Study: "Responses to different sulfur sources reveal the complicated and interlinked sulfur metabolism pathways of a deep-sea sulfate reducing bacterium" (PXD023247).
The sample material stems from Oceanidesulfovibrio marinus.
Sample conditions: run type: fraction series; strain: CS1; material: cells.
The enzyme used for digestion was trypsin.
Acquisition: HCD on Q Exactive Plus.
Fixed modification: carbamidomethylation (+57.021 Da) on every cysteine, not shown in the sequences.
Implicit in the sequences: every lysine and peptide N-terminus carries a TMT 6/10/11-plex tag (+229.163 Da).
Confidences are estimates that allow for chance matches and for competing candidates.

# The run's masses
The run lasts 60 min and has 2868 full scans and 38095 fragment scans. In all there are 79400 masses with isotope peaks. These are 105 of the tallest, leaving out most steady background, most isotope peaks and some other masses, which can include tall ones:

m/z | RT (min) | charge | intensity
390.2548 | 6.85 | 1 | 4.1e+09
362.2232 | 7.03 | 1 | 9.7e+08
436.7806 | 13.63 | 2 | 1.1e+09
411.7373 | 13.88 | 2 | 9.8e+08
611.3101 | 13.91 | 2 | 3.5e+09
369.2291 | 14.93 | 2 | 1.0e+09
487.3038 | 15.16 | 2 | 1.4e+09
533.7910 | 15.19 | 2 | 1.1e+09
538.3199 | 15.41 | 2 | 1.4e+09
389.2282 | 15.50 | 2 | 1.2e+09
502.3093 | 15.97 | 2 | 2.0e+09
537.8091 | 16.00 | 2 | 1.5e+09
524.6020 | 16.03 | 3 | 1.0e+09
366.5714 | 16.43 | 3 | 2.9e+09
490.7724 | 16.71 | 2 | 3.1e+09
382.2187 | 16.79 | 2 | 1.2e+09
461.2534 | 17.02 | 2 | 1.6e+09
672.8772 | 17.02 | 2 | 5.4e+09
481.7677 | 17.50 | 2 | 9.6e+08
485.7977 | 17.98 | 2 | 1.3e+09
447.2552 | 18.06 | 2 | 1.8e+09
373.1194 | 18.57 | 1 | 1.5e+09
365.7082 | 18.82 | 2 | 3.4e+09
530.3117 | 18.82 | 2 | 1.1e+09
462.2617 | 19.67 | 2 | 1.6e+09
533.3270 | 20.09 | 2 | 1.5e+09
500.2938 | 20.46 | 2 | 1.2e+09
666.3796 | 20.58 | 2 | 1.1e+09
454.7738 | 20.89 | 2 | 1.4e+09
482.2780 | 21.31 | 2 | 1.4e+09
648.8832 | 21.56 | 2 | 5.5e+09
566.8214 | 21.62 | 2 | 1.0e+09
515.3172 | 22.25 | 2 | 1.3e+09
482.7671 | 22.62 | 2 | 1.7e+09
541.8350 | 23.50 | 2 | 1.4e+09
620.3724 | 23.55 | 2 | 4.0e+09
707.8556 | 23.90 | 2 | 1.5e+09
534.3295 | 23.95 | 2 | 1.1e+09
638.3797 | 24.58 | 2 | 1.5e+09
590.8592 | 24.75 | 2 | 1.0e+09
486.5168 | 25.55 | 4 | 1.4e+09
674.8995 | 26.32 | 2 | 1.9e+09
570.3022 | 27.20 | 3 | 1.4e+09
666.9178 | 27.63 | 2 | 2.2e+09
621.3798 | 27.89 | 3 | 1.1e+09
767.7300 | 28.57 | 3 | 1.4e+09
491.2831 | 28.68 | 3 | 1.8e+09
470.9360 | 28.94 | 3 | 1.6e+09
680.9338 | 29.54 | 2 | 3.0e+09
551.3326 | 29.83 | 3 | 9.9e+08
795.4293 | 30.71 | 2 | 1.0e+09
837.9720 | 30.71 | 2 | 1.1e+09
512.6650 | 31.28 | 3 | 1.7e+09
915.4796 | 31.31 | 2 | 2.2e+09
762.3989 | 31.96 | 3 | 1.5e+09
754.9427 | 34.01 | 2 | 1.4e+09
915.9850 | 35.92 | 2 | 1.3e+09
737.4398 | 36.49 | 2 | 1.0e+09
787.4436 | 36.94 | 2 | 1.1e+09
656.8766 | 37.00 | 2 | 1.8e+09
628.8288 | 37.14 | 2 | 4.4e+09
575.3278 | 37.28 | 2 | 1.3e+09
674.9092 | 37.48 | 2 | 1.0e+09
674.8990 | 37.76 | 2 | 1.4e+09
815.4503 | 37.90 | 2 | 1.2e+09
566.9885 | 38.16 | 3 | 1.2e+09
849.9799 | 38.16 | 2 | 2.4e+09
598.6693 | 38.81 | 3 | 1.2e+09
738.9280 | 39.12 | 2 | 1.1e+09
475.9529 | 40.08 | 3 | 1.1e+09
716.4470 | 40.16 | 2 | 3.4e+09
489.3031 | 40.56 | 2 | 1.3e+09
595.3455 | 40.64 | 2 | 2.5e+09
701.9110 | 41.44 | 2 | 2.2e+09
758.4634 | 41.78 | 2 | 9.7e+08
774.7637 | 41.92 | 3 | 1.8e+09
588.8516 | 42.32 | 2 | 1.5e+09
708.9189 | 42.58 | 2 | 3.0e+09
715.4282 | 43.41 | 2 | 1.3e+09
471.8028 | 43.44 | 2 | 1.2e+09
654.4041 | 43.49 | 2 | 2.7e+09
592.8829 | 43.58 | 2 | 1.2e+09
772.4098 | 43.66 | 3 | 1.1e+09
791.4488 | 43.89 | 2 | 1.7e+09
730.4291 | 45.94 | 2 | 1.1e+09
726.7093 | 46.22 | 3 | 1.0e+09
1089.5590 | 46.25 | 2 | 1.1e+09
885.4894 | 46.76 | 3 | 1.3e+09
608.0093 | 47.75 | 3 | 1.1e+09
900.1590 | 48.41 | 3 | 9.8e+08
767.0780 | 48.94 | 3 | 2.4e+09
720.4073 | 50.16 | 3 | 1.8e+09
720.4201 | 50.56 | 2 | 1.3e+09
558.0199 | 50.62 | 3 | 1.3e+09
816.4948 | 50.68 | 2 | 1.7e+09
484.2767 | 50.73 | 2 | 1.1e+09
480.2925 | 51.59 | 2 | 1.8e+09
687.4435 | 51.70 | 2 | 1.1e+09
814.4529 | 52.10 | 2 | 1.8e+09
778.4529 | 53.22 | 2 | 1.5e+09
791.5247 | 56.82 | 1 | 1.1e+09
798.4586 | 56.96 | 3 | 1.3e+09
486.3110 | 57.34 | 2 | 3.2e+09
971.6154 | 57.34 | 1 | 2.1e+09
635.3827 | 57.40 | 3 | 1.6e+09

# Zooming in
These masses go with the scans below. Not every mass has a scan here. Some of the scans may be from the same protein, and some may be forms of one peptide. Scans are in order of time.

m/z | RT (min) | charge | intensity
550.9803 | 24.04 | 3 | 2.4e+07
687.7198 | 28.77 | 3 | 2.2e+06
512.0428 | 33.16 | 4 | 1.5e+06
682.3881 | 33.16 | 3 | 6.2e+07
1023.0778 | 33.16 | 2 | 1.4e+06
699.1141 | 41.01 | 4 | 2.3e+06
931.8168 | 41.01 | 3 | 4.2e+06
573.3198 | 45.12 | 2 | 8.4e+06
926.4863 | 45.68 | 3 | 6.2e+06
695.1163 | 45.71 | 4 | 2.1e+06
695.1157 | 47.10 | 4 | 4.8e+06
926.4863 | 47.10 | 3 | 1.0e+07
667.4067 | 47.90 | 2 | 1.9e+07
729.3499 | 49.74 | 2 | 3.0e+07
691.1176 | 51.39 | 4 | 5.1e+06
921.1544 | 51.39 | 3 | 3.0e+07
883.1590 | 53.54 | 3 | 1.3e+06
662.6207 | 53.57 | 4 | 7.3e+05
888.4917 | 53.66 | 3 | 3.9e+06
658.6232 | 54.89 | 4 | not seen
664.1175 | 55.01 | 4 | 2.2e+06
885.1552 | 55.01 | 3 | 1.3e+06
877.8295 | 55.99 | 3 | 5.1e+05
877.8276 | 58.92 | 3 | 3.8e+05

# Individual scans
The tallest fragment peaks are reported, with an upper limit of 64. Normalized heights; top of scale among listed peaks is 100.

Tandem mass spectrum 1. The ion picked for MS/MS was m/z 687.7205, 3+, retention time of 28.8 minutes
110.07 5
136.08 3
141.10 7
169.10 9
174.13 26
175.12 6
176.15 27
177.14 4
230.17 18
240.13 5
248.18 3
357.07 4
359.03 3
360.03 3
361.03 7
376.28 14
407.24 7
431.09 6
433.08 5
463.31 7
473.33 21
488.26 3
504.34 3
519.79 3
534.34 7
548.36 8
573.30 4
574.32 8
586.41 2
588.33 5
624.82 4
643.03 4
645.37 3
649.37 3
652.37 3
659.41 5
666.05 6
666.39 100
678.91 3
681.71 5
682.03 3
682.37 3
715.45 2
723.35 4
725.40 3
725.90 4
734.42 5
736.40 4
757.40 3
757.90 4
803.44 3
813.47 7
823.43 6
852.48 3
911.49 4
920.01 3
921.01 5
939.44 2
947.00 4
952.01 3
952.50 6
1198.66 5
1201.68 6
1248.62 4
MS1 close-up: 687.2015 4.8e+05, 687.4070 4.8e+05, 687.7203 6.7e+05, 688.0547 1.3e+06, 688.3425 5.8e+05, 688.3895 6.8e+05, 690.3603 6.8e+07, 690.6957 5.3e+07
Candidate: EEVRPM[Oxidation]LQVADATK
Est. probability: 0.90
From: SAM-dependent methyltransferase (DQK91_07725, A0A6P1ZKL2)
Matched peaks: [(230.17, "cleaved tag"), (376.28, "y(1)"), (488.26, "b(2)"), (548.36, "y(3)"), (645.37, "y(4)-H2O"), (666.39, "precursor-CH4SO+++"), (681.71, "precursor-H2O+++"), (734.42, "y(5)"), (757.40, "b(11)++"), (757.90, "b(11)++ iso1")]

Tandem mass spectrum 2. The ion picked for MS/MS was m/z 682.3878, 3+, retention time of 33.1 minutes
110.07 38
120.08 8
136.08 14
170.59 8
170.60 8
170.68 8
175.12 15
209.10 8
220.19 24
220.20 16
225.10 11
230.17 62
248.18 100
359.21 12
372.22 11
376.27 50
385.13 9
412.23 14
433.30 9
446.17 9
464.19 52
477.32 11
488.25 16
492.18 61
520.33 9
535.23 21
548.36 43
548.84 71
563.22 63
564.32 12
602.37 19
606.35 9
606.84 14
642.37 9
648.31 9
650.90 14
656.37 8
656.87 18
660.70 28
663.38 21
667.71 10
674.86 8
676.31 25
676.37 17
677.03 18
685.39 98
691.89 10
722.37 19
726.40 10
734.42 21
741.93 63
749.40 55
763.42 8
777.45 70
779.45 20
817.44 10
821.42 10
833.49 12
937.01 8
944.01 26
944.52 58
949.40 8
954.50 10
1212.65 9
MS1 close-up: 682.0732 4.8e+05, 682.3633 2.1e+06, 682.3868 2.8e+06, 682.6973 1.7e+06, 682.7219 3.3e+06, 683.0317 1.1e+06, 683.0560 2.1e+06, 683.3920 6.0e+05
Compared with scan 1, this peptide measures about 16.00 Da lighter. Recurring here: that scan's b(2), y(1), y(3) and y(5). Moved by the same mass, divided by the ion's charge: scan 1's b(11)++ to 749.40.
Candidate: EEVRPMLQVADATK
Est. probability: 0.99
From: SAM-dependent methyltransferase (DQK91_07725, A0A6P1ZKL2)
Matched peaks: [(230.17, "cleaved tag"), (359.21, "b(1)"), (372.22, "b(4)++"), (376.27, "y(1)"), (412.23, "b(5)-NH3++"), (477.32, "y(2)"), (488.25, "b(2)"), (548.36, "y(3)"), (606.84, "b(8)++"), (656.37, "b(9)++"), (663.38, "y(4)"), (676.37, "precursor-H2O+++"), (691.89, "b(10)++"), (726.40, "b(4)-NH3"), (734.42, "y(5)"), (749.40, "b(11)++"), (779.45, "y(12)++"), (833.49, "y(6)"), (944.52, "y(7)-NH3"), (954.50, "b(6)-NH3"), (1212.65, "b(8)")]

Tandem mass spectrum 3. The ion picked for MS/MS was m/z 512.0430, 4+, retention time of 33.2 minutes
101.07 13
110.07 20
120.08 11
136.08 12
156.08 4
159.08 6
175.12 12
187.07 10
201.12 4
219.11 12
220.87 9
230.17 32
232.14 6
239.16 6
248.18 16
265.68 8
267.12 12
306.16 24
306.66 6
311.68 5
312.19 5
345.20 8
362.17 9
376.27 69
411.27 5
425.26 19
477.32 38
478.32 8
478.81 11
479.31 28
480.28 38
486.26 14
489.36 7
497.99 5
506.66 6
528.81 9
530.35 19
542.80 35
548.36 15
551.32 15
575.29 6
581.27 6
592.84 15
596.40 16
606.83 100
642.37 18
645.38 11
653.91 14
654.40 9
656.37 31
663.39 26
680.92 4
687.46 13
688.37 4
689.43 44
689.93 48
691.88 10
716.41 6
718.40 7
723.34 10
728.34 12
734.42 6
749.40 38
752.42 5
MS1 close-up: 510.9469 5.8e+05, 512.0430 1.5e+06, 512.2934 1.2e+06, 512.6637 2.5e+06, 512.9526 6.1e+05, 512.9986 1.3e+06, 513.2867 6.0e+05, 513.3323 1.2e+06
Same neutral mass as scan 2, in a different charge state and at about the same time. Shared peaks include scan 2's b(9)++, b(10)++, b(11)++, y(1), y(2), y(3), y(4) and y(5).
Candidate: EEVRPMLQVADATK
Est. probability: 0.99
From: SAM-dependent methyltransferase (DQK91_07725, A0A6P1ZKL2)
Matched peaks: [(101.07, "imm(Q)"), (159.08, "internal AD-CO"), (187.07, "internal AD"), (230.17, "cleaved tag"), (239.16, "y(2)++"), (265.68, "y(3)-H2O++"), (376.27, "y(1)"), (477.32, "y(2)"), (486.26, "b(6)++"), (530.35, "y(3)-H2O"), (542.80, "b(7)++"), (548.36, "y(3)"), (606.83, "b(8)++"), (645.38, "y(4)-H2O"), (656.37, "b(9)++"), (663.39, "y(4)"), (691.88, "b(10)++"), (716.41, "y(5)-H2O"), (734.42, "y(5)"), (749.40, "b(11)++")]

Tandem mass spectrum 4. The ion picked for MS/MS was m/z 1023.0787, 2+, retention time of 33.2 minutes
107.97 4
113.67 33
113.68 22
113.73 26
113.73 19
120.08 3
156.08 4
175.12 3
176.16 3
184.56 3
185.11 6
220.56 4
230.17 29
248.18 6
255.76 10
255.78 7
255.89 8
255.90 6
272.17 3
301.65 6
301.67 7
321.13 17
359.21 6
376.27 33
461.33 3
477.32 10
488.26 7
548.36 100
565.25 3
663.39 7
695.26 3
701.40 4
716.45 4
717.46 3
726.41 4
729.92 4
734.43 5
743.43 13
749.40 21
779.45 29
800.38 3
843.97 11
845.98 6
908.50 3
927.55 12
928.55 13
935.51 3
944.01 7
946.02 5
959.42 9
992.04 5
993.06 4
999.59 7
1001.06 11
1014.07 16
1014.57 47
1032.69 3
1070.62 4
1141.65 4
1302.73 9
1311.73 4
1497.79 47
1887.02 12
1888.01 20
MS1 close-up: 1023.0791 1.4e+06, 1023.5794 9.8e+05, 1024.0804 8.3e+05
The same neutral mass as scan 3, at another charge and at about the same time. Shared peaks include that scan's b(11)++, y(1), y(2), y(3), y(4) and y(5).
Candidate: EEVRPMLQVADATK
Est. probability: 0.99
From: SAM-dependent methyltransferase (DQK91_07725, A0A6P1ZKL2)
Matched peaks: [(230.17, "cleaved tag"), (359.21, "b(1)"), (376.27, "y(1)"), (477.32, "y(2)"), (488.26, "b(2)"), (548.36, "y(3)"), (663.39, "y(4)"), (729.92, "y(11)++"), (734.43, "y(5)"), (743.43, "b(4)"), (749.40, "b(11)++"), (779.45, "y(12)++"), (843.97, "y(13)++"), (1014.07, "precursor-H2O++"), (1014.57, "precursor-NH3++"), (1302.73, "y(10)"), (1311.73, "b(9)"), (1497.79, "b(11)")]

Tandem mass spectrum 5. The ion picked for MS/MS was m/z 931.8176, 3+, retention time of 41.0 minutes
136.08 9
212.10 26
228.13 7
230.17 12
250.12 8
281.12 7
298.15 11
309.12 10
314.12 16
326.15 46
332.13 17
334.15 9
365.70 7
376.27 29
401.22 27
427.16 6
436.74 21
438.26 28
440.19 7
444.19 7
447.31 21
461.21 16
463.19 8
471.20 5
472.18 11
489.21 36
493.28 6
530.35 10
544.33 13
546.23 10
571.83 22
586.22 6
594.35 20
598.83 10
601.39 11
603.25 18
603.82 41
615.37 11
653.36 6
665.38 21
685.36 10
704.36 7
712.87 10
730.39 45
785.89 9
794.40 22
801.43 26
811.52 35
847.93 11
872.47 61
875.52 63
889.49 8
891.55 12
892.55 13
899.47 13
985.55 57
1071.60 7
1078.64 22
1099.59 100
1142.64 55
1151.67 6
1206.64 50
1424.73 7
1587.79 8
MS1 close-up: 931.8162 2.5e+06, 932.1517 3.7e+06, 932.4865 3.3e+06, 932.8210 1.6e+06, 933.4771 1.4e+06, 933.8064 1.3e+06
Candidate: GSGIADAALNPNNYPSM[Oxidation]PLAM[Oxidation]AK
Est. probability: 0.99
From: L-lactate permease (DQK91_10485, A0A6P1ZGV4)
Matched peaks: [(136.08, "imm(Y)"), (212.10, "internal NP"), (228.13, "internal LN"), (230.17, "cleaved tag"), (314.12, "internal PSM[Oxidation]-H2O"), (326.15, "internal NPN"), (332.13, "internal PSM[Oxidation]"), (376.27, "y(1)"), (438.26, "y(6)++"), (440.19, "internal NPNN"), (447.31, "y(2)"), (489.21, "internal PNNY"), (530.35, "y(3)-CH4SO"), (544.33, "b(4)"), (571.83, "y(9)-CH4SO++"), (594.35, "y(3)"), (601.39, "y(4)-CH4SO"), (603.82, "y(9)++"), (615.37, "b(5)"), (653.36, "y(10)-CH4SO++"), (665.38, "y(4)"), (685.36, "y(10)++"), (730.39, "b(6)"), (801.43, "b(7)"), (811.52, "y(6)-CH4SO"), (847.93, "y(13)++"), (872.47, "b(8)"), (875.52, "y(6)"), (985.55, "b(9)"), (1071.60, "a(10)"), (1099.59, "b(10)"), (1142.64, "y(9)-CH4SO"), (1206.64, "y(9)"), (1424.73, "b(13)"), (1587.79, "b(14)")]

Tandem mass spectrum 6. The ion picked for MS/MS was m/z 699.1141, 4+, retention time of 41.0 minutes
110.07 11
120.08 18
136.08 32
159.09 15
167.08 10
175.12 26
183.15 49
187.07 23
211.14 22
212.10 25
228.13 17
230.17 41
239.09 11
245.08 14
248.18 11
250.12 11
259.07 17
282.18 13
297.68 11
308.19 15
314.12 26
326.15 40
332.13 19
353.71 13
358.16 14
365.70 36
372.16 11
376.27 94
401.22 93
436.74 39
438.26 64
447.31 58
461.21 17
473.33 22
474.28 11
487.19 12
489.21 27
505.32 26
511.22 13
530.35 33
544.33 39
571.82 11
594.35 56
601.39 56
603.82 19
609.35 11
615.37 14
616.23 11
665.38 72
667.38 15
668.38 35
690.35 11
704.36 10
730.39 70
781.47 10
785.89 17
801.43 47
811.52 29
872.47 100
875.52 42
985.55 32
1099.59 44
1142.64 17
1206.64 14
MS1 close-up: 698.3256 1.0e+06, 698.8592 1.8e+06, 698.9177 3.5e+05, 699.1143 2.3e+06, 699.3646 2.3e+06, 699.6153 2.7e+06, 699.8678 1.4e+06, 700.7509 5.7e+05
Same neutral mass as scan 5, in a different charge state and at about the same time. Shared peaks include that scan's y(1), y(2), y(3), y(4), y(6), y(6)++, y(9) and y(9)++.
Candidate: GSGIADAALNPNNYPSM[Oxidation]PLAM[Oxidation]AK
Est. probability: 0.99
From: L-lactate permease (DQK91_10485, A0A6P1ZGV4)
Matched peaks: [(136.08, "imm(Y)"), (183.15, "internal PL-CO"), (187.07, "internal AD"), (211.14, "internal PL"), (212.10, "internal NP"), (228.13, "internal LN"), (230.17, "cleaved tag"), (282.18, "internal PLA"), (297.68, "y(3)++"), (314.12, "internal PSM[Oxidation]-H2O"), (326.15, "internal NPN"), (332.13, "internal PSM[Oxidation]"), (376.27, "y(1)"), (438.26, "y(6)++"), (447.31, "y(2)"), (489.21, "internal PNNY"), (530.35, "y(3)-CH4SO"), (544.33, "b(4)"), (571.82, "y(9)-CH4SO++"), (594.35, "y(3)"), (601.39, "y(4)-CH4SO"), (603.82, "y(9)++"), (615.37, "b(5)"), (665.38, "y(4)"), (730.39, "b(6)"), (801.43, "b(7)"), (811.52, "y(6)-CH4SO"), (872.47, "b(8)"), (875.52, "y(6)"), (985.55, "b(9)"), (1099.59, "b(10)"), (1142.64, "y(9)-CH4SO"), (1206.64, "y(9)")]

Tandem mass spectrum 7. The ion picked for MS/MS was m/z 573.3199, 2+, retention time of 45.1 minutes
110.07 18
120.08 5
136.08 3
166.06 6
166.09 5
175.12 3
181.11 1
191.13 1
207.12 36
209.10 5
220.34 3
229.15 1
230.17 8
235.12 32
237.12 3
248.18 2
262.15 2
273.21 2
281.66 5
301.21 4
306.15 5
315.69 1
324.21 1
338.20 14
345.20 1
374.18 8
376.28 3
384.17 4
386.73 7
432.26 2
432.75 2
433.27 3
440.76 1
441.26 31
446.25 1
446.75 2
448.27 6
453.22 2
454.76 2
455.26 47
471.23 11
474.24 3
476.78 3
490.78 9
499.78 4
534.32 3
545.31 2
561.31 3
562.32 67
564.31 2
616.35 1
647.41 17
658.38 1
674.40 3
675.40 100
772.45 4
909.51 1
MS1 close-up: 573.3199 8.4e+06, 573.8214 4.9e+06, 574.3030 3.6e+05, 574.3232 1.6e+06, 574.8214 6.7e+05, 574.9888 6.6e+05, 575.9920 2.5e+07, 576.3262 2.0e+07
Candidate: AFNLPHAF
Est. probability: 0.99
From: Gfo/Idh/MocA family oxidoreductase (E8L03_03140, A0ABX6NBL5)
Matched peaks: [(110.07, "imm(H)"), (120.08, "imm(F)"), (166.09, "y(1)"), (181.11, "internal HA-CO"), (207.12, "internal PH-CO"), (209.10, "internal HA"), (230.17, "cleaved tag"), (235.12, "internal PH"), (237.12, "y(2)"), (273.21, "a(1)"), (301.21, "b(1)"), (306.15, "internal PHA"), (374.18, "y(3)"), (446.25, "b(6)-H2O++"), (446.75, "b(6)-NH3++"), (448.27, "b(2)"), (453.22, "y(4)-H2O"), (455.26, "b(6)++"), (471.23, "y(4)"), (490.78, "b(7)++"), (534.32, "a(3)"), (562.32, "b(3)"), (564.31, "precursor-H2O++"), (647.41, "a(4)"), (658.38, "b(4)-NH3"), (675.40, "b(4)"), (772.45, "b(5)"), (909.51, "b(6)")]

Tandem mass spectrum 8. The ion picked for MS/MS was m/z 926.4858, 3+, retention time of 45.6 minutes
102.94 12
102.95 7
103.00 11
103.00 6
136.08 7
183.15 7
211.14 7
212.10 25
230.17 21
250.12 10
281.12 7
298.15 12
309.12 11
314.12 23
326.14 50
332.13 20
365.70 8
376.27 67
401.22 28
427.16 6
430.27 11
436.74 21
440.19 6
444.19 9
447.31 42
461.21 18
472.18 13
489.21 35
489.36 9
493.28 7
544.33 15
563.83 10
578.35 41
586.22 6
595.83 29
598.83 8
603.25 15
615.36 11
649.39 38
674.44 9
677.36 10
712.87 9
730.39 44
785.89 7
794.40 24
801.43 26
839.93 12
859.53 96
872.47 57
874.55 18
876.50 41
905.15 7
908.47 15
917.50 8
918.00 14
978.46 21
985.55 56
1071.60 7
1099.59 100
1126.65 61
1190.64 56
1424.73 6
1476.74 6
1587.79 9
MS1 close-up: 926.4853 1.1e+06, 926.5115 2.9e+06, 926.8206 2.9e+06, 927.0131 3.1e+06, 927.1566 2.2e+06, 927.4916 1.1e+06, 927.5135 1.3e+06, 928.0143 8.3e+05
Against scan 6, this peptide measures about 15.99 Da lighter. The peaks in common include that scan's b(5), b(6), b(7), b(8), b(9), b(10), y(1) and y(2). Moved by the same mass, divided by the ion's charge: that scan's y(3) to 578.35, y(4) to 649.39, y(6) to 859.53, y(6)++ to 430.27, y(9) to 1190.64.
Candidate: GSGIADAALNPNNYPSM[Oxidation]PLAMAK
Est. probability: 0.99
From: L-lactate permease (DQK91_10485, A0A6P1ZGV4)
Matched peaks: [(136.08, "imm(Y)"), (183.15, "internal PL-CO"), (211.14, "internal PL"), (212.10, "internal NP"), (230.17, "cleaved tag"), (314.12, "internal PSM[Oxidation]-H2O"), (326.14, "internal NPN"), (332.13, "internal PSM[Oxidation]"), (376.27, "y(1)"), (430.27, "y(6)++"), (440.19, "internal NPNN"), (447.31, "y(2)"), (489.21, "internal PNNY"), (544.33, "b(4)"), (563.83, "y(9)-CH4SO++"), (578.35, "y(3)"), (595.83, "y(9)++"), (615.36, "b(5)"), (649.39, "y(4)"), (677.36, "y(10)++"), (730.39, "b(6)"), (801.43, "b(7)"), (839.93, "y(13)++"), (859.53, "y(6)"), (872.47, "b(8)"), (905.15, "precursor-CH4SO+++"), (985.55, "b(9)"), (1071.60, "a(10)"), (1099.59, "b(10)"), (1126.65, "y(9)-CH4SO"), (1190.64, "y(9)"), (1424.73, "b(13)"), (1587.79, "b(14)")]

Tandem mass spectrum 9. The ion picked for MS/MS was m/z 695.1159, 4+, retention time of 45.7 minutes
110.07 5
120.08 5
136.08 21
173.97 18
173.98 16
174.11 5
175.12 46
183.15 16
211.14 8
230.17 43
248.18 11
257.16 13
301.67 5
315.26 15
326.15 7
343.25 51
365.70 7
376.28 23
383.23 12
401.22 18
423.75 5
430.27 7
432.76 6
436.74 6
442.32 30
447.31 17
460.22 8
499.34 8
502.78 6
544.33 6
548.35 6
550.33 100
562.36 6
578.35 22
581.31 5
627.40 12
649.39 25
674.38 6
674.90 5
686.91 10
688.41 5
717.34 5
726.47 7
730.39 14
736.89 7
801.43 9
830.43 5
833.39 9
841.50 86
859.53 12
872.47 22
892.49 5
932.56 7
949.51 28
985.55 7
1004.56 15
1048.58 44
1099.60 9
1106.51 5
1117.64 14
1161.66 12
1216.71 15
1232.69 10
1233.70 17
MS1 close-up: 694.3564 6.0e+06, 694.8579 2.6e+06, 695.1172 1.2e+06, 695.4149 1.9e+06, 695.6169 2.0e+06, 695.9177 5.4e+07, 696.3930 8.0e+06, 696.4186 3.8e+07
The same neutral mass as scan 8, in a different charge state and at about the same time. The peaks in common include scan 8's b(9), b(10), y(1), y(2), y(3), y(4), y(6) and y(6)++.
Candidate: GSGIADAALNPNNYPSM[Oxidation]PLAMAK
Est. probability: 0.99
From: L-lactate permease (DQK91_10485, A0A6P1ZGV4)
Matched peaks: [(136.08, "imm(Y)"), (230.17, "cleaved tag"), (376.28, "y(1)"), (430.27, "y(6)++"), (447.31, "y(2)"), (544.33, "b(4)"), (578.35, "y(3)"), (649.39, "y(4)"), (730.39, "b(6)"), (801.43, "b(7)"), (859.53, "y(6)"), (872.47, "b(8)"), (985.55, "b(9)"), (1099.60, "b(10)")]
Further peaks fit a co-eluting peptide: LVGGAVDYLVR [z=2] - y(1) 175.12, b(2) 442.32, b(3) 499.34, y(4) 550.33, b(5) 627.40, b(6) 726.47, b(7) 841.50, y(9) 949.51, b(8) 1004.56, y(10) 1048.58, b(9) 1117.64, b(10) 1216.71

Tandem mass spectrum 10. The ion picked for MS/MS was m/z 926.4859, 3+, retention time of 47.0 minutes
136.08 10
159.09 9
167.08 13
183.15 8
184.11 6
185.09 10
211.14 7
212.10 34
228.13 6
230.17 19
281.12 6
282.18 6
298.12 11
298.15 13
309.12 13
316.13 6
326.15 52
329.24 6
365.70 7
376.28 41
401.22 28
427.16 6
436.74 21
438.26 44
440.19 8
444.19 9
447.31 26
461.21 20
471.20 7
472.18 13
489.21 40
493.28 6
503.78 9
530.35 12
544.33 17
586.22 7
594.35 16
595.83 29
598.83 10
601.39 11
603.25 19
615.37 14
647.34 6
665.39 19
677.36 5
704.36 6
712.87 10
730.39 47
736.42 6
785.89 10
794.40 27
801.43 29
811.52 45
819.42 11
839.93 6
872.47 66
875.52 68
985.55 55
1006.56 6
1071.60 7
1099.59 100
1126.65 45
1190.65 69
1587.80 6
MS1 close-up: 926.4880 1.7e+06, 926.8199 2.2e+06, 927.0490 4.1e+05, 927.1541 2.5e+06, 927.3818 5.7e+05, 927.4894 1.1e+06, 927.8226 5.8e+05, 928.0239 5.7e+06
Same precursor as scan 8. A modification may sit on another residue here, which would move the fragments between the two sites. The peaks in common include scan 8's b(10), b(14), y(1), y(2), y(9), y(9)++, y(10)++ and y(13)++.
Candidate: GSGIADAALNPNNYPSMPLAM[Oxidation]AK
Est. probability: 0.99
From: L-lactate permease (DQK91_10485, A0A6P1ZGV4)
Matched peaks: [(136.08, "imm(Y)"), (167.08, "internal PS-H2O"), (183.15, "internal PL-CO"), (184.11, "internal NP-CO"), (185.09, "internal PS"), (211.14, "internal PL"), (212.10, "internal NP"), (228.13, "internal LN"), (230.17, "cleaved tag"), (282.18, "internal PLA"), (298.12, "internal PSM-H2O"), (316.13, "internal PSM"), (326.15, "internal NPN"), (376.28, "y(1)"), (438.26, "y(6)++"), (440.19, "internal NPNN"), (447.31, "y(2)"), (489.21, "internal PNNY"), (503.78, "y(7)++"), (530.35, "y(3)-CH4SO"), (544.33, "b(4)"), (594.35, "y(3)"), (595.83, "y(9)++"), (601.39, "y(4)-CH4SO"), (615.37, "b(5)"), (665.39, "y(4)"), (677.36, "y(10)++"), (730.39, "b(6)"), (801.43, "b(7)"), (811.52, "y(6)-CH4SO"), (839.93, "y(13)++"), (872.47, "b(8)"), (875.52, "y(6)"), (985.55, "b(9)"), (1006.56, "y(7)"), (1071.60, "a(10)"), (1099.59, "b(10)"), (1126.65, "y(9)-CH4SO"), (1190.65, "y(9)"), (1587.80, "b(14)")]

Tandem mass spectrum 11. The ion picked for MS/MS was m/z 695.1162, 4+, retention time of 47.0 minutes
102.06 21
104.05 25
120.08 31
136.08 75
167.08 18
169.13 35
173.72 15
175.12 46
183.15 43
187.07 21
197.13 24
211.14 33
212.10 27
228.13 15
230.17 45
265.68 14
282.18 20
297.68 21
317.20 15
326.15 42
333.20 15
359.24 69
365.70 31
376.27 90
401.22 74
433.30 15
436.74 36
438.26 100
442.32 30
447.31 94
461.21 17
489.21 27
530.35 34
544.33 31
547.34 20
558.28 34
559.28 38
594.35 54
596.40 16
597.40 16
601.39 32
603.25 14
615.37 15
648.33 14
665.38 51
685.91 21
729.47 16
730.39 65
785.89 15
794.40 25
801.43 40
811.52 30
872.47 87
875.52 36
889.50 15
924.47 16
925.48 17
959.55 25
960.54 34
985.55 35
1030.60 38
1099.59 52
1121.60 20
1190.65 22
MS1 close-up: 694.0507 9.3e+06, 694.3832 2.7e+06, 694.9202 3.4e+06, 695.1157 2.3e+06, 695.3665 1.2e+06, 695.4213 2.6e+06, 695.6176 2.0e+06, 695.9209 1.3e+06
The same neutral mass as scan 8, at another charge. A modification may sit on another residue here, which would move the fragments between the two sites. Shared peaks include scan 8's b(6), b(7), b(8), b(9), b(10), y(1), y(2) and y(9).
Candidate: GSGIADAALNPNNYPSMPLAM[Oxidation]AK
Est. probability: 0.99
From: L-lactate permease (DQK91_10485, A0A6P1ZGV4)
Matched peaks: [(104.05, "imm(M)"), (136.08, "imm(Y)"), (183.15, "internal PL-CO"), (187.07, "internal AD"), (211.14, "internal PL"), (212.10, "internal NP"), (228.13, "internal LN"), (230.17, "cleaved tag"), (265.68, "y(3)-CH4SO++"), (282.18, "internal PLA"), (297.68, "y(3)++"), (326.15, "internal NPN"), (333.20, "y(4)++"), (376.27, "y(1)"), (438.26, "y(6)++"), (447.31, "y(2)"), (489.21, "internal PNNY"), (530.35, "y(3)-CH4SO"), (544.33, "b(4)"), (594.35, "y(3)"), (601.39, "y(4)-CH4SO"), (615.37, "b(5)"), (665.38, "y(4)"), (730.39, "b(6)"), (801.43, "b(7)"), (811.52, "y(6)-CH4SO"), (872.47, "b(8)"), (875.52, "y(6)"), (985.55, "b(9)"), (1099.59, "b(10)"), (1190.65, "y(9)")]

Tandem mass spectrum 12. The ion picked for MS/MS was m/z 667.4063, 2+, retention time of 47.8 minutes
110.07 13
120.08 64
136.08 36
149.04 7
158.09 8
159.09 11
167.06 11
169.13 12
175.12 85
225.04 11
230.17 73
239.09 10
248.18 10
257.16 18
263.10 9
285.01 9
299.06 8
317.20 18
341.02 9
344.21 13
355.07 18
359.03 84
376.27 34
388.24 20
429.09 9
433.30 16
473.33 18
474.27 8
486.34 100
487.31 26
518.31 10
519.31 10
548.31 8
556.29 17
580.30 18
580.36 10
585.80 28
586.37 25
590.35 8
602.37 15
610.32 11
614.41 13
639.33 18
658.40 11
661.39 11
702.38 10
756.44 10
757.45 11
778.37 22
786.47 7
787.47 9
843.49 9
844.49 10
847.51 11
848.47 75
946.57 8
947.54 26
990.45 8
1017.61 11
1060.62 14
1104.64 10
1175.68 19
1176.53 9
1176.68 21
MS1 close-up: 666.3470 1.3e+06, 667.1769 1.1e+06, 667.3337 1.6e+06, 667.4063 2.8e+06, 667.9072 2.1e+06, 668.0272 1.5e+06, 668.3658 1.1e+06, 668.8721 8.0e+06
Candidate: SAVVFDVIVR
Est. probability: 0.99
From: Cysteine--tRNA ligase (cysS, A0ABX6NER0)
Matched peaks: [(120.08, "imm(F)"), (158.09, "y(1)-NH3"), (175.12, "y(1)"), (230.17, "cleaved tag"), (257.16, "y(2)-NH3"), (263.10, "internal FD"), (317.20, "b(1)"), (388.24, "b(2)"), (486.34, "y(4)"), (487.31, "b(3)"), (586.37, "b(4)"), (658.40, "precursor-H2O++"), (847.51, "y(7)"), (848.47, "b(6)"), (946.57, "y(8)"), (947.54, "b(7)"), (1017.61, "y(9)"), (1060.62, "b(8)")]

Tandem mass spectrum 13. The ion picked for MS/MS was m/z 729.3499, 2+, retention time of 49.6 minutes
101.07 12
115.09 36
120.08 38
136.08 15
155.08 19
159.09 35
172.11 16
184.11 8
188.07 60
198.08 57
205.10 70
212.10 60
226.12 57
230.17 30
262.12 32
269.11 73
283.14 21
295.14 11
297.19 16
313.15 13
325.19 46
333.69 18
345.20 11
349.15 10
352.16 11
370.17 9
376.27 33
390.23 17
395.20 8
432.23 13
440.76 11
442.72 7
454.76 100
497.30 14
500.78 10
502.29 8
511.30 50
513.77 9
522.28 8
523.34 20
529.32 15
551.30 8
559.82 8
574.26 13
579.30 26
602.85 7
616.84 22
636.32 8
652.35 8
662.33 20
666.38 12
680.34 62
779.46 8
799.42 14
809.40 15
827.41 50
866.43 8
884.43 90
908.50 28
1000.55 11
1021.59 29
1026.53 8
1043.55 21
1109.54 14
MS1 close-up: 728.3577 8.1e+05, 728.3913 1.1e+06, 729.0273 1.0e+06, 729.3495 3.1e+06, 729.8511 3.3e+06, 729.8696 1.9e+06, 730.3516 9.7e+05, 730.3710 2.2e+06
Candidate: DSFTFGPQSGW
Est. probability: 0.99
From: L-lactate permease (DQK91_10485, A0A6P1ZGV4)
Matched peaks: [(101.07, "imm(Q)"), (120.08, "imm(F)"), (159.09, "imm(W)"), (205.10, "y(1)"), (230.17, "cleaved tag"), (262.12, "y(2)"), (283.14, "internal GPQ"), (295.14, "internal PQS-H2O"), (313.15, "internal PQS"), (345.20, "b(1)"), (349.15, "y(3)"), (370.17, "internal GPQS"), (432.23, "b(2)"), (551.30, "a(3)"), (574.26, "y(5)"), (579.30, "b(3)"), (652.35, "a(4)"), (662.33, "b(4)-H2O"), (680.34, "b(4)"), (799.42, "a(5)"), (809.40, "b(5)-H2O"), (827.41, "b(5)"), (866.43, "b(6)-H2O"), (884.43, "b(6)"), (1109.54, "b(8)")]

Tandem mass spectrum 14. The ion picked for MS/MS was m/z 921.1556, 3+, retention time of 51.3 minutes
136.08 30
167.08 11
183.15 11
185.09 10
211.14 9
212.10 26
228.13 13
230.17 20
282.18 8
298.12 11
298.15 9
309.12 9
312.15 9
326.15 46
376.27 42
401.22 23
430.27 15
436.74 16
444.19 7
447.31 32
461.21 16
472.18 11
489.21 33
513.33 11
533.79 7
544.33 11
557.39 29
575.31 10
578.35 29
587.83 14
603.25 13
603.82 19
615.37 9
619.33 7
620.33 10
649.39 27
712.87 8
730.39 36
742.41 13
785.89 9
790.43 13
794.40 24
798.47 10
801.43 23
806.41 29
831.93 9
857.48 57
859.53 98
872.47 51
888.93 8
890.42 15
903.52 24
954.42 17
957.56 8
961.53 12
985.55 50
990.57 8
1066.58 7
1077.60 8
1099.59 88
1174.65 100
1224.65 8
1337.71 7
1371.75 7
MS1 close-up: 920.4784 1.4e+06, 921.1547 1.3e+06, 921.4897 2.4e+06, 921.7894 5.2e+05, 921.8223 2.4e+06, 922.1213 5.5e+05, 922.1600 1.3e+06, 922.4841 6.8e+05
Relative to scan 9, this peptide measures about 15.99 Da lighter. Shared peaks include scan 9's b(9), b(10), y(1), y(2), y(3), y(4), y(6) and y(6)++.
Candidate: GSGIADAALNPNNYPSMPLAMAK
Est. probability: 0.99
From: L-lactate permease (DQK91_10485, A0A6P1ZGV4)
Matched peaks: [(136.08, "imm(Y)"), (167.08, "internal PS-H2O"), (183.15, "internal PL-CO"), (185.09, "internal PS"), (211.14, "internal PL"), (212.10, "internal NP"), (228.13, "internal LN"), (230.17, "cleaved tag"), (282.18, "internal PLA"), (326.15, "internal NPN"), (376.27, "y(1)"), (430.27, "y(6)++"), (447.31, "y(2)"), (489.21, "internal PNNY"), (544.33, "b(4)"), (578.35, "y(3)"), (587.83, "y(9)++"), (615.37, "b(5)"), (649.39, "y(4)"), (730.39, "b(6)"), (801.43, "b(7)"), (831.93, "y(13)++"), (859.53, "y(6)"), (872.47, "b(8)"), (957.56, "a(9)"), (985.55, "b(9)"), (990.57, "y(7)"), (1077.60, "y(8)"), (1099.59, "b(10)"), (1174.65, "y(9)"), (1337.71, "y(10)")]

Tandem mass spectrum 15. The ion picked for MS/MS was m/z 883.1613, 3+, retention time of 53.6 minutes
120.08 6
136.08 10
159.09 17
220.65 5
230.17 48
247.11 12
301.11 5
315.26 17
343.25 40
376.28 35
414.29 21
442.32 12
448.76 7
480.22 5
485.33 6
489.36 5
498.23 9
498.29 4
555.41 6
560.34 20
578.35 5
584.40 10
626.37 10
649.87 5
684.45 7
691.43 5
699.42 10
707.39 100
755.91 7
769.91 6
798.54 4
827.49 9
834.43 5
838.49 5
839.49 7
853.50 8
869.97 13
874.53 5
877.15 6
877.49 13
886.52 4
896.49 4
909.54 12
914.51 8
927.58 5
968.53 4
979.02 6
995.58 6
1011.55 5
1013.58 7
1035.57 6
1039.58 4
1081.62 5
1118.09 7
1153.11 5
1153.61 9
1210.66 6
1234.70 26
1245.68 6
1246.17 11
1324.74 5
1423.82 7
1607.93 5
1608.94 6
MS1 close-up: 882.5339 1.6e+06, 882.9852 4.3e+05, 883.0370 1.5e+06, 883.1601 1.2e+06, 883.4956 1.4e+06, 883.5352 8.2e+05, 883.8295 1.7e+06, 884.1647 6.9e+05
Candidate: IAPDEGKEDPLDFALW[Oxidation]K
Est. probability: 0.90
From: Cysteine--tRNA ligase (cysS, A0ABX6NER0)
Matched peaks: [(120.08, "imm(F)"), (159.09, "imm(W)"), (230.17, "cleaved tag"), (315.26, "a(1)"), (343.25, "b(1)"), (376.28, "y(1)"), (414.29, "b(2)"), (560.34, "y(2)-H2O"), (578.35, "y(2)"), (626.37, "b(4)"), (649.87, "b(8)++"), (691.43, "y(3)"), (707.39, "b(9)++"), (755.91, "b(10)++"), (869.97, "b(12)++"), (877.15, "precursor-H2O+++"), (877.49, "precursor-NH3+++"), (909.54, "y(5)"), (979.02, "b(14)++"), (1011.55, "y(13)++"), (1035.57, "b(15)++"), (1153.11, "y(16)++"), (1153.61, "y(16)++ iso1"), (1234.70, "y(8)")]

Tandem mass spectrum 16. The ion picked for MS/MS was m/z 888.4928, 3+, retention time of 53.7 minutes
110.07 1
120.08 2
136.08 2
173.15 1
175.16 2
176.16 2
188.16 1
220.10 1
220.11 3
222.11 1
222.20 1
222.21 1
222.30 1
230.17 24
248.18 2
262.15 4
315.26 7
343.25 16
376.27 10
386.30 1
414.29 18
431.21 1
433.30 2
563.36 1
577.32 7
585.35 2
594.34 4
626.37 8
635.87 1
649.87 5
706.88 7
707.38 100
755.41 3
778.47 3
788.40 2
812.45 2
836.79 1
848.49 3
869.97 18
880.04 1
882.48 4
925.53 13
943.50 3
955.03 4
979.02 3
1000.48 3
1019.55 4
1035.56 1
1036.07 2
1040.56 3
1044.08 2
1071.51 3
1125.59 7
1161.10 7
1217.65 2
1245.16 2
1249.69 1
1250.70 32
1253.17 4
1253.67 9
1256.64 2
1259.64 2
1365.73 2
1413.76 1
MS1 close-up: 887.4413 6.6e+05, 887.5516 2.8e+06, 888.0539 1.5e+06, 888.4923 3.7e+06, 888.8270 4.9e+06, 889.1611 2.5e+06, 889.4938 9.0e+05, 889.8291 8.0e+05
Against scan 15, the neutral mass is about 15.99 Da heavier. The peaks in common include scan 15's b(2), b(4), b(8)++, b(9)++, b(12)++, b(14)++, b(15)++ and y(1). Moved by the same mass, divided by the ion's charge: scan 15's y(2) to 594.34, y(5) to 925.53, y(8) to 1250.70, y(13)++ to 1019.55, y(16)++ to 1161.10.
Candidate: IAPDEGKEDPLDFALW[Dioxidation]K
Est. probability: 0.90
From: Cysteine--tRNA ligase (cysS, A0ABX6NER0)
Matched peaks: [(120.08, "imm(F)"), (230.17, "cleaved tag"), (315.26, "a(1)"), (343.25, "b(1)"), (376.27, "y(1)"), (386.30, "a(2)"), (414.29, "b(2)"), (585.35, "b(7)++"), (594.34, "y(2)"), (626.37, "b(4)"), (649.87, "b(8)++"), (707.38, "b(9)++"), (755.41, "b(5)"), (778.47, "y(4)"), (812.45, "b(11)++"), (869.97, "b(12)++"), (882.48, "precursor-H2O+++"), (925.53, "y(5)"), (943.50, "b(13)++"), (955.03, "y(12)++"), (979.02, "b(14)++"), (1019.55, "y(13)++"), (1035.56, "b(15)++"), (1036.07, "b(15)++ iso1"), (1040.56, "y(6)"), (1125.59, "y(15)++"), (1161.10, "y(16)++"), (1250.70, "y(8)"), (1365.73, "y(9)"), (1413.76, "b(9)")]

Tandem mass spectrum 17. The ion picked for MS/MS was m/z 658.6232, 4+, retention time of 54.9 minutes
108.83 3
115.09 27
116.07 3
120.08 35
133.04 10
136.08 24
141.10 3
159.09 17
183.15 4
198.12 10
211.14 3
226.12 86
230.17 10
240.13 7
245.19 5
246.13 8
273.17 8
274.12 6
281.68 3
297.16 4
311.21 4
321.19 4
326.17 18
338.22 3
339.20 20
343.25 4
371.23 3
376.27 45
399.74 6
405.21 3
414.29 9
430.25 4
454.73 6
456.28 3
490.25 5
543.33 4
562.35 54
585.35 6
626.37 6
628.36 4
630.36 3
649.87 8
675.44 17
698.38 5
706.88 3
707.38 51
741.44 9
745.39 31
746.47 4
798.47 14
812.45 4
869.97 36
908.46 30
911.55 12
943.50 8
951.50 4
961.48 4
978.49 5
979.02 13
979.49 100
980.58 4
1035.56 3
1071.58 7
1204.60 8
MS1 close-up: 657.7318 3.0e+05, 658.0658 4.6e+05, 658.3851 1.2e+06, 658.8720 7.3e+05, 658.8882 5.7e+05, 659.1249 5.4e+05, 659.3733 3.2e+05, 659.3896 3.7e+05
Compared with scan 15, this peptide measures about 16.00 Da lighter. The peaks in common include scan 15's b(2), b(4), b(8)++, b(9)++, b(12)++, b(14)++, b(15)++ and y(1). Moved by the same mass: scan 15's y(2) to 562.35, y(3) to 675.44.
Candidate: IAPDEGKEDPLDFALWK
Est. probability: 0.99
From: Cysteine--tRNA ligase (cysS, A0ABX6NER0)
Matched peaks: [(120.08, "imm(F)"), (159.09, "imm(W)"), (230.17, "cleaved tag"), (273.17, "y(2)-NH3++"), (281.68, "y(2)++"), (326.17, "internal DPL"), (338.22, "y(3)++"), (343.25, "b(1)"), (376.27, "y(1)"), (414.29, "b(2)"), (562.35, "y(2)"), (585.35, "b(7)++"), (626.37, "b(4)"), (649.87, "b(8)++"), (675.44, "y(3)"), (698.38, "b(9)-H2O++"), (707.38, "b(9)++"), (746.47, "y(4)"), (812.45, "b(11)++"), (869.97, "b(12)++"), (943.50, "b(13)++"), (979.02, "b(14)++"), (1035.56, "b(15)++")]

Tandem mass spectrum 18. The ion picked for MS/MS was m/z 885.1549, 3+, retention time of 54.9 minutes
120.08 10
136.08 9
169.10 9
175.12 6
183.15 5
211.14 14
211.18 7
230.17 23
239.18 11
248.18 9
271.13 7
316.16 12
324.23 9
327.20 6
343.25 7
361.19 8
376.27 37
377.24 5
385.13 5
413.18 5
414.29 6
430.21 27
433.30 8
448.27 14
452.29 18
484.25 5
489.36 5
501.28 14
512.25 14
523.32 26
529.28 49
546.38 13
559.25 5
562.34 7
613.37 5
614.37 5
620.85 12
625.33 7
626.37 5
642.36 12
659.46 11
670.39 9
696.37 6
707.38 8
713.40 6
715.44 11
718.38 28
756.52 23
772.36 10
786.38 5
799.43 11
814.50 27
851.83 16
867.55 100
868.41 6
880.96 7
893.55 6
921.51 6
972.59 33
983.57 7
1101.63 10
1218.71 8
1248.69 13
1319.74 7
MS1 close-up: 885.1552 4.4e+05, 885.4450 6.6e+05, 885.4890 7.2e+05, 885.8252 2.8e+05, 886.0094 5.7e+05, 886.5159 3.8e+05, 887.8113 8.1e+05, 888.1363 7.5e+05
Candidate: IAPDEGKEDPLDFALWK plus a sodium ion in place of a proton (+21.982 Da), site not determined
Est. probability: 0.40
Close rivals: another sequence or form [0.60]
From: Cysteine--tRNA ligase (cysS, A0ABX6NER0), if the peptide is right
Matched peaks: [(120.08, "imm(F)"), (230.17, "cleaved tag"), (343.25, "b(1)"), (376.27, "y(1)"), (414.29, "b(2)"), (620.85, "y(8)++"), (626.37, "b(4)"), (707.38, "b(9)++"), (880.96, "b(12)++"), (893.55, "y(5)"), (921.51, "y(11)++")]

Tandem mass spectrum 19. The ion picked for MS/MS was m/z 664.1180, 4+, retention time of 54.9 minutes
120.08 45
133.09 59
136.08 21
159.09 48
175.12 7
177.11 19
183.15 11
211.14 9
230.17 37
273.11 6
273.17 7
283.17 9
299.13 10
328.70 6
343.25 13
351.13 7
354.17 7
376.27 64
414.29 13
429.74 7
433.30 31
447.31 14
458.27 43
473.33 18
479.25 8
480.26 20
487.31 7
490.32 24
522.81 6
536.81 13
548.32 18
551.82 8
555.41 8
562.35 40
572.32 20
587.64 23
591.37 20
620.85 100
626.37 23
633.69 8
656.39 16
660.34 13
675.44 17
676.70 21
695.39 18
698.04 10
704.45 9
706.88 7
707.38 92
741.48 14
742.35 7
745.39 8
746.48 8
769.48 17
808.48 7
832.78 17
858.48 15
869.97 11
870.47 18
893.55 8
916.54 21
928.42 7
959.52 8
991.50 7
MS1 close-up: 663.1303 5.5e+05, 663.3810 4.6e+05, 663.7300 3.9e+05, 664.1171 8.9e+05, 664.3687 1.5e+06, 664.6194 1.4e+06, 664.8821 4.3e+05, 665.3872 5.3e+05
Relative to scan 17, this peptide measures about 21.98 Da heavier. Shared peaks include scan 17's b(1), b(2), b(4), b(9)++, y(1), y(2), y(3) and y(4).
Candidate: IAPDEGKEDPLDFALWK with a sodium ion in place of a proton (+21.982 Da) (unlocalised)
Est. probability: 0.90
From: Cysteine--tRNA ligase (cysS, A0ABX6NER0)
Matched peaks: [(120.08, "imm(F)"), (159.09, "imm(W)"), (183.15, "internal PL-CO"), (211.14, "internal PL"), (230.17, "cleaved tag"), (273.17, "y(2)-NH3++"), (343.25, "b(1)"), (376.27, "y(1)"), (414.29, "b(2)"), (487.31, "internal KE"), (562.35, "y(2)"), (572.32, "y(7)++"), (620.85, "y(8)++"), (626.37, "b(4)"), (633.69, "y(12)+++"), (675.44, "y(3)"), (676.70, "y(13)+++"), (707.38, "b(9)++"), (746.48, "y(4)"), (893.55, "y(5)")]

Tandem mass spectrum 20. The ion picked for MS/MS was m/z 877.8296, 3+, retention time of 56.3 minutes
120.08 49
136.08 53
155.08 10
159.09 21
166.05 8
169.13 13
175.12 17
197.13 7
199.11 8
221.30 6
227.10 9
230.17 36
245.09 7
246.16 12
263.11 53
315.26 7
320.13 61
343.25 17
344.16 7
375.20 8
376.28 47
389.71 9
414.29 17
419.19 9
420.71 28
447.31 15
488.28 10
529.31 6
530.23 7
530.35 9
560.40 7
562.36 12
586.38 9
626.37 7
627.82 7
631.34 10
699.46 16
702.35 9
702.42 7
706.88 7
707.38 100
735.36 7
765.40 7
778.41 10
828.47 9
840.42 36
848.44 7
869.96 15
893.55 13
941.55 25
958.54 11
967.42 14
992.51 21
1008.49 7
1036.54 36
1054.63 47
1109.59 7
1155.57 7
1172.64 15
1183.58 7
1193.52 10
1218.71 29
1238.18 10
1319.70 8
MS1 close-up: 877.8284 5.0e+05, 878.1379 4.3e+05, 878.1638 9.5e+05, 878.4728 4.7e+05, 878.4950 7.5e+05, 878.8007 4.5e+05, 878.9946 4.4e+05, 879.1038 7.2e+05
Same neutral mass as scan 17, in a different charge state. Recurring here: scan 17's b(1), b(2), b(4), b(9)++, b(12)++, y(1) and y(2).
Candidate: IAPDEGKEDPLDFALWK
Est. probability: 0.90
From: Cysteine--tRNA ligase (cysS, A0ABX6NER0)
Matched peaks: [(120.08, "imm(F)"), (159.09, "imm(W)"), (230.17, "cleaved tag"), (315.26, "a(1)"), (343.25, "b(1)"), (376.28, "y(1)"), (414.29, "b(2)"), (562.36, "y(2)"), (626.37, "b(4)"), (707.38, "b(9)++"), (869.96, "b(12)++"), (1109.59, "y(15)++"), (1218.71, "y(8)")]
Further peaks fit a co-eluting peptide: MAQAFVDYVQSEEGM[Oxidation]TLLEAR [z=3] - y(1) 175.12, y(2) 246.16, y(3) 375.20, y(4) 488.28, b(4) 631.34, y(6) 702.42, b(5) 778.41, b(7) 992.51, b(8) 1155.57

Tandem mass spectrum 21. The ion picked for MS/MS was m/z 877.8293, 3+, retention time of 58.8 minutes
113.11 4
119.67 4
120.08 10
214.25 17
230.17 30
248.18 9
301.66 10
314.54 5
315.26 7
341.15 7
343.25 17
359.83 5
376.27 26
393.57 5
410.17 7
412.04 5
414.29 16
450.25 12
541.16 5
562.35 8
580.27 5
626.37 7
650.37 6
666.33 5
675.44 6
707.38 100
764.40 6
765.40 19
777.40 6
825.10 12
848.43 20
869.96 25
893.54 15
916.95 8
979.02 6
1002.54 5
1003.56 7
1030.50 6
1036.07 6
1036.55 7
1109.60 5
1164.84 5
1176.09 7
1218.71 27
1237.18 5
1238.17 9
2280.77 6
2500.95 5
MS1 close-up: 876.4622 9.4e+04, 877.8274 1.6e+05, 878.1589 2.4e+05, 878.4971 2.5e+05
The same precursor as scan 20, but 3 min later. Shared peaks include that scan's b(2), b(4), b(9)++, b(12)++, y(1), y(2), y(8) and y(15)++.
Candidate: IAPDEGKEDPLDFALWK
Est. probability: 0.99
From: Cysteine--tRNA ligase (cysS, A0ABX6NER0)
Matched peaks: [(120.08, "imm(F)"), (230.17, "cleaved tag"), (315.26, "a(1)"), (343.25, "b(1)"), (376.27, "y(1)"), (414.29, "b(2)"), (562.35, "y(2)"), (626.37, "b(4)"), (675.44, "y(3)"), (707.38, "b(9)++"), (869.96, "b(12)++"), (893.54, "y(5)"), (979.02, "b(14)++"), (1003.56, "y(13)++"), (1109.60, "y(15)++"), (1218.71, "y(8)")]

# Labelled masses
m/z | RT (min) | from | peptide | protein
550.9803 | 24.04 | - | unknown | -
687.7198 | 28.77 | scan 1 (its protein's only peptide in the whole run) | EEVRPM[Oxidation]LQVADATK | SAM-dependent methyltransferase (A0A6P1ZKL2) (rests on one peptide)
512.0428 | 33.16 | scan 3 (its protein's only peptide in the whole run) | EEVRPMLQVADATK | SAM-dependent methyltransferase (A0A6P1ZKL2) (rests on one peptide)
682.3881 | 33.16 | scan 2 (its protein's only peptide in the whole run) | EEVRPMLQVADATK | SAM-dependent methyltransferase (A0A6P1ZKL2) (rests on one peptide)
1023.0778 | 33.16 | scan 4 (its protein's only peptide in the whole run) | EEVRPMLQVADATK | SAM-dependent methyltransferase (A0A6P1ZKL2) (rests on one peptide)
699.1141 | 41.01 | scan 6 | GSGIADAALNPNNYPSM[Oxidation]PLAM[Oxidation]AK | L-lactate permease (A0A6P1ZGV4)
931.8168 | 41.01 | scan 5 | GSGIADAALNPNNYPSM[Oxidation]PLAM[Oxidation]AK | L-lactate permease (A0A6P1ZGV4)
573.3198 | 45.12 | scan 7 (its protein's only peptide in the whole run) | AFNLPHAF | Gfo/Idh/MocA family oxidoreductase (A0ABX6NBL5) (rests on one peptide)
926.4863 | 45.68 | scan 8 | GSGIADAALNPNNYPSM[Oxidation]PLAMAK | L-lactate permease (A0A6P1ZGV4)
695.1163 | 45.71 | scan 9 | GSGIADAALNPNNYPSM[Oxidation]PLAMAK | L-lactate permease (A0A6P1ZGV4)
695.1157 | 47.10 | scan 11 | GSGIADAALNPNNYPSMPLAM[Oxidation]AK | L-lactate permease (A0A6P1ZGV4)
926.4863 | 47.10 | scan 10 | GSGIADAALNPNNYPSMPLAM[Oxidation]AK | L-lactate permease (A0A6P1ZGV4)
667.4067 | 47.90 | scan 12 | SAVVFDVIVR | cysS
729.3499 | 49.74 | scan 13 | DSFTFGPQSGW | L-lactate permease (A0A6P1ZGV4)
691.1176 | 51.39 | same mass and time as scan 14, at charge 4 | GSGIADAALNPNNYPSMPLAMAK | L-lactate permease (A0A6P1ZGV4)
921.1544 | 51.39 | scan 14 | GSGIADAALNPNNYPSMPLAMAK | L-lactate permease (A0A6P1ZGV4)
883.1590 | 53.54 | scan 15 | IAPDEGKEDPLDFALW[Oxidation]K | cysS
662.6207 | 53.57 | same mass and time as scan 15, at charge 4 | IAPDEGKEDPLDFALW[Oxidation]K | cysS
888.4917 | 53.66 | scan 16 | IAPDEGKEDPLDFALW[Dioxidation]K | cysS
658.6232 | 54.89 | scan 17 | IAPDEGKEDPLDFALWK | cysS
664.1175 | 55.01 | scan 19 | IAPDEGKEDPLDFALWK, carrying a sodium ion in place of a proton (+21.982 Da) at an undetermined site | cysS
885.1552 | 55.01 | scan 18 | IAPDEGKEDPLDFALWK with a sodium ion in place of a proton (+21.982 Da) (unlocalised) (only a guess) | cysS, if the peptide is right
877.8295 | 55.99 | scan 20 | IAPDEGKEDPLDFALWK | cysS
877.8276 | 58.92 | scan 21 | IAPDEGKEDPLDFALWK | cysS

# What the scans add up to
- Scans 5, 6, 8, 9, 10, 11, 13 and 14: 2 peptides of L-lactate permease (DQK91_10485, A0A6P1ZGV4). These scans cover residues 290-300 and 429-451 of its 570 residues.
- Scans 12, 15, 16, 17, 19, 20 and 21: 2 peptides of Cysteine--tRNA ligase (cysS, A0ABX6NER0). These scans cover residues 42-51 and 168-184 of its 485 residues. Scan 18 may belong here too.